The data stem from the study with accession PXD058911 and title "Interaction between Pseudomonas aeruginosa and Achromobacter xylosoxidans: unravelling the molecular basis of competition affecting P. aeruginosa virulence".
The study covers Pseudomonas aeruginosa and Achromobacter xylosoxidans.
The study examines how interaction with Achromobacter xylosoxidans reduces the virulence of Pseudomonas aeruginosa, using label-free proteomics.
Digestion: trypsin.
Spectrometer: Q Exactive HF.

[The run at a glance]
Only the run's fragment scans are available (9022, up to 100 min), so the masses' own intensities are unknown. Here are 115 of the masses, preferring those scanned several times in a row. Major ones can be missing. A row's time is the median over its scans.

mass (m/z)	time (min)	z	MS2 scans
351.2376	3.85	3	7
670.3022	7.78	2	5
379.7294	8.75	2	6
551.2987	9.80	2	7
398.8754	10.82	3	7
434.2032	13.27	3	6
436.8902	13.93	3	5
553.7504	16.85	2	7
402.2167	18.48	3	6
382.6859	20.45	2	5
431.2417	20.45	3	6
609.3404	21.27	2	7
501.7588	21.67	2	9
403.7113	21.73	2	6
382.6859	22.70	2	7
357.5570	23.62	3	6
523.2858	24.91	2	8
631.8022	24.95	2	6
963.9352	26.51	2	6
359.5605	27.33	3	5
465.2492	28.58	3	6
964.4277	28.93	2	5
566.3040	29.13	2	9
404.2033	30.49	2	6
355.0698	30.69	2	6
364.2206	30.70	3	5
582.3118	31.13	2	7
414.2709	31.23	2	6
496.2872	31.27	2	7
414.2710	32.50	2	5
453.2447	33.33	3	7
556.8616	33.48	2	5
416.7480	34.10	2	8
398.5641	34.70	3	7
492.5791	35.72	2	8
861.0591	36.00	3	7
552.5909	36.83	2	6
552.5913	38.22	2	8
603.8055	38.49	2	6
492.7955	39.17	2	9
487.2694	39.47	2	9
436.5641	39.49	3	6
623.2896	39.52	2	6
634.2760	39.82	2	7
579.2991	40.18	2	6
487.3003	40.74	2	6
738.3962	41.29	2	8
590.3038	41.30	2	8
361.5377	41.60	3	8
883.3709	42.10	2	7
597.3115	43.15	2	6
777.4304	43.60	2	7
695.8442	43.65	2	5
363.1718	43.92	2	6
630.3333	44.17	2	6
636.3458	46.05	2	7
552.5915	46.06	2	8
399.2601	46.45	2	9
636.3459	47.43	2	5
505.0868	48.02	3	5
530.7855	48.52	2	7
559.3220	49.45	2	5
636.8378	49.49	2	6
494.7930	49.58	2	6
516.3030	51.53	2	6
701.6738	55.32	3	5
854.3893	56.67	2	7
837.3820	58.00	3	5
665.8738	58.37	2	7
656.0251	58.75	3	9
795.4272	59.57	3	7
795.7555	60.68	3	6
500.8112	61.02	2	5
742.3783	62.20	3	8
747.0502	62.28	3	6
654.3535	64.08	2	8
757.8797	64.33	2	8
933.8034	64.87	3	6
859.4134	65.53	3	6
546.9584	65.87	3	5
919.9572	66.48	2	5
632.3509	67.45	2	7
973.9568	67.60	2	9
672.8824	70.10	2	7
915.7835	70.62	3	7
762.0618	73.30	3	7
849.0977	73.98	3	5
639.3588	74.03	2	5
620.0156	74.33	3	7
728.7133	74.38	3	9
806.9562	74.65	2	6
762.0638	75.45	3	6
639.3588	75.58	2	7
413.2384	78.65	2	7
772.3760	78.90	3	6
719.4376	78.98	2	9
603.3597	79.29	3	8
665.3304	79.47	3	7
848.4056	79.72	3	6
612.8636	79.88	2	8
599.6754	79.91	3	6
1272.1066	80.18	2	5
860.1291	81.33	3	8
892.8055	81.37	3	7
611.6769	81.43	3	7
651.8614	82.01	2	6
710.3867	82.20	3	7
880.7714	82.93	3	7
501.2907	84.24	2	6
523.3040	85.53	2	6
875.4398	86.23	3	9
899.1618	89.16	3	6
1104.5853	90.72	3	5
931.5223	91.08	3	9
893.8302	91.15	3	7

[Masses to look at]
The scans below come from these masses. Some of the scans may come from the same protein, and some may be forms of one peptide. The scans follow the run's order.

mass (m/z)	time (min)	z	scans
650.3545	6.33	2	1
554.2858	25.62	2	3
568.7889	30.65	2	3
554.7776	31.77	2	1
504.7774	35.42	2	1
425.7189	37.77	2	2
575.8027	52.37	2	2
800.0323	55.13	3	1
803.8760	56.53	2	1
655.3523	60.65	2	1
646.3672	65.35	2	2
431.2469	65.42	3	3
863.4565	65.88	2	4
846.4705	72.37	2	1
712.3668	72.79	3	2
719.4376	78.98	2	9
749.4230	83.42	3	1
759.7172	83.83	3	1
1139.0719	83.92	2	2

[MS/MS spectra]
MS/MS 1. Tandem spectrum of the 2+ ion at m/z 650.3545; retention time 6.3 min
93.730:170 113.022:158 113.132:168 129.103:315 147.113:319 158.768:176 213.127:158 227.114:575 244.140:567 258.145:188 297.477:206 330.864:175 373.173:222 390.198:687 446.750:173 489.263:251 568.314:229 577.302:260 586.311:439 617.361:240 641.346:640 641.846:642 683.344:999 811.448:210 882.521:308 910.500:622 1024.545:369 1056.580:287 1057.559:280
Peptide matches:
#1 SRPLNDKVNEK [very strong, 99%]
Explained peaks:
y1-H2O: 129.103
y1: 147.113
b2-NH3: 227.114
b2: 244.140
y2-H2O: 258.145
y3-NH3: 373.173
y3: 390.198
b8-H2O++: 446.750
y4: 489.263
b5: 568.314
b10++: 577.302
y5: 617.361
precursor-H2O++: 641.346
precursor-NH3++: 641.846
b6: 683.344
b7: 811.448
b8: 910.500
b9: 1024.545
y9: 1056.580

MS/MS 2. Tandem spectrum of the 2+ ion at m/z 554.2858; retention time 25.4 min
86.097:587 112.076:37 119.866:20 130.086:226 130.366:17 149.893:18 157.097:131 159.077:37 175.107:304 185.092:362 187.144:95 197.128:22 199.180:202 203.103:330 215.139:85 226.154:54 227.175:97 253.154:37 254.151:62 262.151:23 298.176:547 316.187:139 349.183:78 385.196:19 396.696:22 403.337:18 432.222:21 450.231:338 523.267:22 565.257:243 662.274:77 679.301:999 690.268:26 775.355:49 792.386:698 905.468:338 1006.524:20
Peptide matches:
#1 TTLLNDTSSR [very strong, 99%]
Explained peaks:
immonium L/I: 86.097
a2: 175.107
b2-H2O: 185.092
int(TL-CO): 187.144
int(TL-H2O): 197.128
int(LL-CO): 199.180
b2: 203.103
int(TL): 215.139
int(LL): 227.175
y2: 262.151
b3-H2O: 298.176
b3: 316.187
y3: 349.183
y7++: 396.696
y4-H2O: 432.222
y4: 450.231
y5: 565.257
y6-NH3: 662.274
y6: 679.301
y7-NH3: 775.355
y7: 792.386
y8: 905.468
y9: 1006.524

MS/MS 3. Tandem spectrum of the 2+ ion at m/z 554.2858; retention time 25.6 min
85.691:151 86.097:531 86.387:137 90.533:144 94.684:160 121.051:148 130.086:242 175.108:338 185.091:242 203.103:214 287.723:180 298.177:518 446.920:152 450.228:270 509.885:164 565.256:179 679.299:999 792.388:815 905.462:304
Same precursor as scan 2 and at about the same time. Shared peaks include that scan's b2, y4, y5, y6, y7 and y8.
Peptide matches:
#1 TTLLNDTSSR [very strong, 99%]
Explained peaks:
immonium L/I: 86.097
a2: 175.108
b2-H2O: 185.091
b2: 203.103
b3-H2O: 298.177
y4: 450.228
y5: 565.256
y6: 679.299
y7: 792.388
y8: 905.462

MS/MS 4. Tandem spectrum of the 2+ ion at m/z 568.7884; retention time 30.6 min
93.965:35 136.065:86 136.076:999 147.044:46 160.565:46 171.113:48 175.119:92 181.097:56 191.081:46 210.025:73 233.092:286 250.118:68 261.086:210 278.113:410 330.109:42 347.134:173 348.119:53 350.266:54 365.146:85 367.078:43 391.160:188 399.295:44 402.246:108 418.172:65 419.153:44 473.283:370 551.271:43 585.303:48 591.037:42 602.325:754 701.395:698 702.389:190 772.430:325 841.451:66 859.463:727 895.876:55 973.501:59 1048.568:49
Peptide matches:
#1 YNSAVEALNR [very strong, 99%]
Explained peaks:
immonium Y: 136.076
int(AV): 171.113
y1: 175.119
a2: 250.118
b2-NH3: 261.086
b2: 278.113
b3-H2O: 347.134
b3-NH3: 348.119
b3: 365.146
y3: 402.246
b4-H2O: 418.172
b4-NH3: 419.153
y4: 473.283
y5-NH3: 585.303
y5: 602.325
y6: 701.395
y7: 772.430
y8-H2O: 841.451
y8: 859.463
y9: 973.501

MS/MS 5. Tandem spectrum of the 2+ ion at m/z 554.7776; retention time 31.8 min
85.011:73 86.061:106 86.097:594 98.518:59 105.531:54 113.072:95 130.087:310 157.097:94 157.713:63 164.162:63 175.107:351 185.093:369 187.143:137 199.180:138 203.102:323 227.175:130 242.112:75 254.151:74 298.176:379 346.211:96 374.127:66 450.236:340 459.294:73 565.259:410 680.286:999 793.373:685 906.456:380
Relative to scan 2, the neutral mass is about 0.98 Da heavier. Recurring here: that scan's b2, y4 and y5. Shifted by that mass: that scan's y6 to 680.286, y7 to 793.373, y8 to 906.456.
Peptide matches:
#1 TTLLN(deam)DTSSR [very strong, 99%]
Explained peaks:
immonium L/I: 86.097
a2: 175.107
b2-H2O: 185.093
int(LL-CO): 199.180
b2: 203.102
int(LL): 227.175
b3-H2O: 298.176
y4: 450.236
y5: 565.259
y6: 680.286
y7: 793.373
y8: 906.456

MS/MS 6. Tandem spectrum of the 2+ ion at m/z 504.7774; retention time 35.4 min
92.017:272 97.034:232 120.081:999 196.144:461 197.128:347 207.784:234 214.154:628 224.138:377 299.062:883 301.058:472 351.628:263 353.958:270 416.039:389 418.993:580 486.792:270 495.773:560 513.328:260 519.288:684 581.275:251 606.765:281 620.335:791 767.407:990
Peptide matches:
#1 QLFTGSVTR [strong, 90%]
Explained peaks:
immonium F: 120.081
a2: 214.154
b2-H2O: 224.138
precursor-H2O++: 495.773
y5: 519.288
y6: 620.335
y7: 767.407

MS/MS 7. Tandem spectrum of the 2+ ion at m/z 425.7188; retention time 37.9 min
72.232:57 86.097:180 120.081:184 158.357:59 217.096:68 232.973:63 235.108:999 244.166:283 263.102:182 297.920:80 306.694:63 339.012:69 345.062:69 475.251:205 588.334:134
Peptide matches:
#1 DFLSGSPK [strong, 90%]
Explained peaks:
immonium L/I: 86.097
immonium F: 120.081
a2: 235.108
y2: 244.166
b2: 263.102
y5: 475.251
y6: 588.334

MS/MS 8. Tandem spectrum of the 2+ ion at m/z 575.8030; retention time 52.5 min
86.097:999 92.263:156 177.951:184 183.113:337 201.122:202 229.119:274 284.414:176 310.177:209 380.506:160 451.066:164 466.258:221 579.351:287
Peptide matches:
#1 LDEDVIGVYK [strong, 90%]
Explained peaks:
immonium L/I: 86.097
a2: 201.122
b2: 229.119
y2: 310.177
y4: 466.258
y5: 579.351

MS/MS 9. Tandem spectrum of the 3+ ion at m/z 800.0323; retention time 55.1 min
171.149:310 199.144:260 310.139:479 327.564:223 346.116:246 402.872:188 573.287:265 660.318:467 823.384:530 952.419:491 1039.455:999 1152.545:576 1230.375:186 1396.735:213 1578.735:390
Peptide matches:
#1 VVM(ox)EC(cam)GQPETVLSEYSFNHR [strong, 90%]
Explained peaks:
a2: 171.149
b2: 199.144
int(C(cam)GQ): 346.116
y4: 573.287
y5: 660.318
y6: 823.384
y7: 952.419
y8: 1039.455
y9: 1152.545
y13: 1578.735

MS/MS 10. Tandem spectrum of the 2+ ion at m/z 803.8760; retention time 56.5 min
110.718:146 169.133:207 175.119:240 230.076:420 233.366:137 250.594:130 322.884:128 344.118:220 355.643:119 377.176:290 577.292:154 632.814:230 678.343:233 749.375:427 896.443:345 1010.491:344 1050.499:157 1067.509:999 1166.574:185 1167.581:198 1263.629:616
Peptide matches:
#1 DNNPVGNFATTVSDR [very strong, 99%]
Explained peaks:
y1: 175.119
b2: 230.076
b3: 344.118
y3: 377.176
y5: 577.292
y6: 678.343
y7: 749.375
y8: 896.443
y9: 1010.491
y10: 1067.509
y11: 1166.574
y11 isotope: 1167.581
y12: 1263.629

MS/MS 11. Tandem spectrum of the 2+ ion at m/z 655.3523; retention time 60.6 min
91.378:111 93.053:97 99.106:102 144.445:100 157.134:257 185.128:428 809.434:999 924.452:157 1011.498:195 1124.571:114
Peptide matches:
#1 IALSDPYFVQR isolated at M+1 [strong, 90%]
Explained peaks:
a2: 157.134
b2: 185.128
y6: 809.434
y7: 924.452
y8: 1011.498
y9: 1124.571

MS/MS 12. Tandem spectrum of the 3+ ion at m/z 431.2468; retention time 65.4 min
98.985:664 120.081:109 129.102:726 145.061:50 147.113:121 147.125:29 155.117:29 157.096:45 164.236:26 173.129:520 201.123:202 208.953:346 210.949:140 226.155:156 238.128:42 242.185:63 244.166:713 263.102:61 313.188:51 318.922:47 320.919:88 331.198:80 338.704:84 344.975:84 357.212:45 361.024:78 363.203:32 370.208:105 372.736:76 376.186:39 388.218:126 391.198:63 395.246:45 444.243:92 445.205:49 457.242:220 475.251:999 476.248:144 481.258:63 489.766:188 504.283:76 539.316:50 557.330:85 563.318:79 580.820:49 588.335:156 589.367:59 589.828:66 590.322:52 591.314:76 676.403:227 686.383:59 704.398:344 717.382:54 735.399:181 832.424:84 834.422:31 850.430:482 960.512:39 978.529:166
Against scan 7, this peptide measures about 441.30 Da heavier. The peaks in common include that scan's y2, y5 and y6. Moved by the same mass: scan 7's b2 to 704.398 (b6 here).
Peptide matches:
#1 LSIKDFLSGSPK [very strong, 99%]
Explained peaks:
immonium F: 120.081
y1-H2O: 129.102
int(SG): 145.061
y1: 147.113
y3-H2O++: 157.096
a2: 173.129
b2: 201.123
y2-H2O: 226.155
y5++: 238.128
int(IK): 242.185
y2: 244.166
int(DF): 263.102
y3-H2O: 313.188
y3: 331.198
int(IKD): 357.212
y4-H2O: 370.208
int(DFL): 376.186
y4: 388.218
int(KDF): 391.198
b8-NH3++: 444.243
y5-H2O: 457.242
y5: 475.251
y9-NH3++: 481.258
y9++: 489.766
int(IKDF): 504.283
b5-H2O: 539.316
b5: 557.330
y11-H2O++: 580.820
y6: 588.335
y11++: 589.828
a6: 676.403
b6-H2O: 686.383
b6: 704.398
y7: 735.399
y8-H2O: 832.424
y8: 850.430
y9-H2O: 960.512
y9: 978.529

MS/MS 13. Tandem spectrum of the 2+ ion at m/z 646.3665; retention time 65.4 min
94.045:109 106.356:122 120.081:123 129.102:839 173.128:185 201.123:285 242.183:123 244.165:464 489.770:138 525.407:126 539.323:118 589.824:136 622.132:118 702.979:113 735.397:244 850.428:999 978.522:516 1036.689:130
The same neutral mass as scan 12, in a different charge state and at about the same time. The peaks in common include that scan's b2, y2, y7, y8, y9, y9++ and y11++.
Peptide matches:
#1 LSIKDFLSGSPK [very strong, 99%]
Explained peaks:
immonium F: 120.081
y1-H2O: 129.102
a2: 173.128
b2: 201.123
int(IK): 242.183
y2: 244.165
y9++: 489.770
b5-H2O: 539.323
y11++: 589.824
y7: 735.397
y8: 850.428
y9: 978.522

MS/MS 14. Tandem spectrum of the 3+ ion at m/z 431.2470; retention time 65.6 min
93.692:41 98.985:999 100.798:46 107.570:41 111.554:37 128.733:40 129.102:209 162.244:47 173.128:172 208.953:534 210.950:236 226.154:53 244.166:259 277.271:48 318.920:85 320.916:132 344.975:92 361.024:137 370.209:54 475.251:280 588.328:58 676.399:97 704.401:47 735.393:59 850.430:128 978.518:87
Same precursor as scan 12 and at about the same time. Recurring here: scan 12's b6, y2, y5, y6, y7, y8 and y9.
Peptide matches:
#1 LSIKDFLSGSPK [very strong, 99%]
Explained peaks:
y1-H2O: 129.102
a2: 173.128
y2-H2O: 226.154
y2: 244.166
y4-H2O: 370.209
y5: 475.251
y6: 588.328
a6: 676.399
b6: 704.401
y7: 735.393
y8: 850.430
y9: 978.518

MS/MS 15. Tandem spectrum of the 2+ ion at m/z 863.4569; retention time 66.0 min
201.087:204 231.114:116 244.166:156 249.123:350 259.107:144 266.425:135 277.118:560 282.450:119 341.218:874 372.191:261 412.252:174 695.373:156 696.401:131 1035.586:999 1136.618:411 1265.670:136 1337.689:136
Peptide matches:
#1 EFIAETPELANVAPPK [very strong, 99%]
Explained peaks:
int(AE): 201.087
y2: 244.166
a2: 249.123
b2-H2O: 259.107
b2: 277.118
y3: 341.218
b3-H2O: 372.191
y4: 412.252
y7: 696.401
y10: 1035.586
y11: 1136.618
y12: 1265.670

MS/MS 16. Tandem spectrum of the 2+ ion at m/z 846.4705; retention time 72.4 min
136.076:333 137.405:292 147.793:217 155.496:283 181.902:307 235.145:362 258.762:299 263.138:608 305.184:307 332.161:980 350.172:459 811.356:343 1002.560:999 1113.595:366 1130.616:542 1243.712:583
Peptide matches:
#1 VYSVIQSQINAALSAK [strong, 90%]
Explained peaks:
immonium Y: 136.076
a2: 235.145
b2: 263.138
y3: 305.184
b3-H2O: 332.161
b3: 350.172
y10: 1002.560
y11-NH3: 1113.595
y11: 1130.616
y12: 1243.712

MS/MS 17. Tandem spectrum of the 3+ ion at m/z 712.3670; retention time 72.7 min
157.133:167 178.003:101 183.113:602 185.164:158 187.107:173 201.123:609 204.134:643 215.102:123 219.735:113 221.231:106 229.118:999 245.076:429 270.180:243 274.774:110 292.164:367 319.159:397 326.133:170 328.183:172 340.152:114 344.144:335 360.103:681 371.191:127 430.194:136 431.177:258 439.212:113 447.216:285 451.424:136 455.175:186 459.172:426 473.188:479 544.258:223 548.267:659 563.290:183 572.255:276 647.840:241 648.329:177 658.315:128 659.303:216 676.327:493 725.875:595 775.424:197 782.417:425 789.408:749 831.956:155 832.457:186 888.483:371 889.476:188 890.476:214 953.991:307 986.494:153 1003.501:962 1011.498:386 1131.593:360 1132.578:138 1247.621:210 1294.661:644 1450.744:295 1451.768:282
Compared with scan 8, the neutral mass is about 984.49 Da heavier. The peaks in common include that scan's b2. Shifted by that mass: scan 8's y2 to 1294.661 (y11 here), y4 to 1450.744 (y13 here).
Peptide matches:
#1 LDEDVIGVYKDVLQTQDGK [very strong, 99%]
Explained peaks:
y2-NH3: 187.107
a2: 201.123
y2: 204.134
int(DV): 215.102
b2: 229.118
int(DE): 245.076
int(VIG): 270.180
int(YK): 292.164
y3: 319.159
int(EDV-H2O): 326.133
b3-H2O: 340.152
int(EDV): 344.144
int(DED): 360.103
y4-NH3: 430.194
y4: 447.216
b4-H2O: 455.175
int(DEDV): 459.172
b4: 473.188
a5: 544.258
y5: 548.267
b5: 572.255
y11++: 647.840
y6-H2O: 658.315
y6-NH3: 659.303
y6: 676.327
y13++: 725.875
y14++: 782.417
y7: 789.408
y15++: 831.956
y15++ isotope: 832.457
y8: 888.483
y16++: 889.476
y17++: 953.991
b9-H2O: 986.494
y9: 1003.501
y18++: 1011.498
y10: 1131.593
b10: 1132.578
b11: 1247.621
y11: 1294.661
y13: 1450.744

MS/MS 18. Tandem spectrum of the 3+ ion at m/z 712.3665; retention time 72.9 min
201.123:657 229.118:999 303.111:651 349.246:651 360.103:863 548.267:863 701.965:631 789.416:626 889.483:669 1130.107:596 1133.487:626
The same precursor as scan 17 and at about the same time. Shared peaks include scan 17's b2, y5, y7 and y16++.
Peptide matches:
#1 LDEDVIGVYKDVLQTQDGK [weak, 60%]
#2 none of these [weak, 40%]
Explained peaks:
a2: 201.123
b2: 229.118
int(DED): 360.103
y5: 548.267
y7: 789.416
y16++: 889.483

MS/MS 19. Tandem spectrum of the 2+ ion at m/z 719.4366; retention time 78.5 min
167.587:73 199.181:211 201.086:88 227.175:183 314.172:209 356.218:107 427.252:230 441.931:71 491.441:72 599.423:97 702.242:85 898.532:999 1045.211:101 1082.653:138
Peptide matches:
#1 LLEALPSDVLIVR [strong, 90%]
Explained peaks:
a2: 199.181
int(EA): 201.086
b2: 227.175
int(LEA): 314.172
b3: 356.218
b4: 427.252
y5: 599.423
y8: 898.532
y10: 1082.653

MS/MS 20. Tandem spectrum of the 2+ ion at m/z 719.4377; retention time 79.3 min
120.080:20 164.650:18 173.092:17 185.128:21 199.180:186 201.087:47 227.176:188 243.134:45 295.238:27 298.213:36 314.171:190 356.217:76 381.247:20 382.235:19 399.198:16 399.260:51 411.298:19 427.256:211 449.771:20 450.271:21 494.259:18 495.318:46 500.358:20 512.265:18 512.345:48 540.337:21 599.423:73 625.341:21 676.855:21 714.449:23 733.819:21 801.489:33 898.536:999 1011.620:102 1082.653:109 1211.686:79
Same precursor as scan 19. Shared peaks include scan 19's b2, b3, b4, y5, y8 and y10.
Peptide matches:
#1 LLEALPSDVLIVR [very strong, 99%]
Explained peaks:
int(EA-CO): 173.092
int(AL): 185.128
a2: 199.180
int(EA): 201.087
b2: 227.176
int(LE): 243.134
int(LEA): 314.171
b3: 356.217
a4: 399.260
b4: 427.256
y8++: 449.771
y8++ isotope: 450.271
y4: 500.358
a5: 512.345
b5: 540.337
y5: 599.423
y6: 714.449
y7: 801.489
y8: 898.536
y9: 1011.620
y10: 1082.653
y11: 1211.686

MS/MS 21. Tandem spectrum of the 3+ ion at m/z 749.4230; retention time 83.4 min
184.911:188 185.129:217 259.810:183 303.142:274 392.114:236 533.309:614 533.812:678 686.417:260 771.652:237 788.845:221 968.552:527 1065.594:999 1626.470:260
Peptide matches:
#1 ALAWLLAANPSAPPGQGLEVLR isolated at M+2 [weak, 60%]
#2 none of these [weak, 40%]
Explained peaks:
b2: 185.129
y10++: 533.309
y10++ isotope: 533.812
y6: 686.417
y9: 968.552
y10: 1065.594

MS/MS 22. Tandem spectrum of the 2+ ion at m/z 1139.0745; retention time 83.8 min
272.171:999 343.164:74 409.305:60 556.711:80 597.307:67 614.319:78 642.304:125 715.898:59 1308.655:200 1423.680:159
Peptide matches:
#1 IDAGGIDLVDPTLYGYAVGDPR [weak, 60%]
#2 none of these [weak, 40%]
Explained peaks:
y2: 272.171
y6: 614.319
b7: 642.304
y12: 1308.655
y13: 1423.680

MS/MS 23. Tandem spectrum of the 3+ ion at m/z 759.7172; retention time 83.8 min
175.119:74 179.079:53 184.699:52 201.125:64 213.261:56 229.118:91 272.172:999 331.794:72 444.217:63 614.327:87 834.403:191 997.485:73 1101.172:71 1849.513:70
Peptide matches:
#1 IDAGGIDLVDPTLYGYAVGDPR [strong, 90%]
Explained peaks:
y1: 175.119
a2: 201.125
b2: 229.118
y2: 272.172
y4: 444.217
y6: 614.327
y8: 834.403
y9: 997.485

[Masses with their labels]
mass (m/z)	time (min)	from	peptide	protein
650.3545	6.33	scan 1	SRPLNDKVNEK	pcrV
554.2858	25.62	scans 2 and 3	TTLLNDTSSR	pcrV
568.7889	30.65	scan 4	YNSAVEALNR	pcrV
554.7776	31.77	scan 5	TTLLN(deam)DTSSR	pcrV
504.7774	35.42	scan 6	QLFTGSVTR	gltA
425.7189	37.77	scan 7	DFLSGSPK	pcrV
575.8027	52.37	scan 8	LDEDVIGVYK	pcrV
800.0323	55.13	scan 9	VVM(ox)EC(cam)GQPETVLSEYSFNHR	Universal stress protein (A0A0D6FPI5)
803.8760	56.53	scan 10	DNNPVGNFATTVSDR	pcrV
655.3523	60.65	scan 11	IALSDPYFVQR isolated at M+1	gltA
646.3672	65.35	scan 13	LSIKDFLSGSPK	pcrV
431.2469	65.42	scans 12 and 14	LSIKDFLSGSPK	pcrV
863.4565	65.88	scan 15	EFIAETPELANVAPPK	Universal stress protein (A0A0D6FPI5)
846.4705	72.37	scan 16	VYSVIQSQINAALSAK	pcrV
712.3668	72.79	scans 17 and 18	LDEDVIGVYKDVLQTQDGK	pcrV
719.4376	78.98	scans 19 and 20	LLEALPSDVLIVR	Universal stress protein (A0A0D6FPI5)
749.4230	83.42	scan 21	ALAWLLAANPSAPPGQGLEVLR isolated at M+2 (uncertain)	pcrV, if the peptide is right
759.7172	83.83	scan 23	IDAGGIDLVDPTLYGYAVGDPR	pcrV
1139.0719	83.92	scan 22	IDAGGIDLVDPTLYGYAVGDPR (uncertain)	pcrV, if the peptide is right

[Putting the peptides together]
- Scans 1, 2, 3, 4, 5, 7, 8, 10, 12, 13, 14, 16, 17 and 23: 10 peptides of Type III secretion protein PcrV (pcrV, G3XD49, Pseudomonas aeruginosa). These scans cover residues 109-127, 144-159, 164-185, 205-216 and 233-278 of its 294 residues. Scans 18, 21 and 22 may belong here too.
- Scans 6 and 11: 2 peptides of Citrate synthase (gltA, A0A424W6P9, Alcaligenes xylosoxydans). These scans cover residues 354-364 and 420-428 of its 436 residues.
- Scans 9, 15, 19 and 20: 3 peptides of Universal stress protein (O9570_08405, A0A0D6FPI5, Alcaligenes xylosoxydans). These scans cover residues 211-246 and 272-284 of its 289 residues.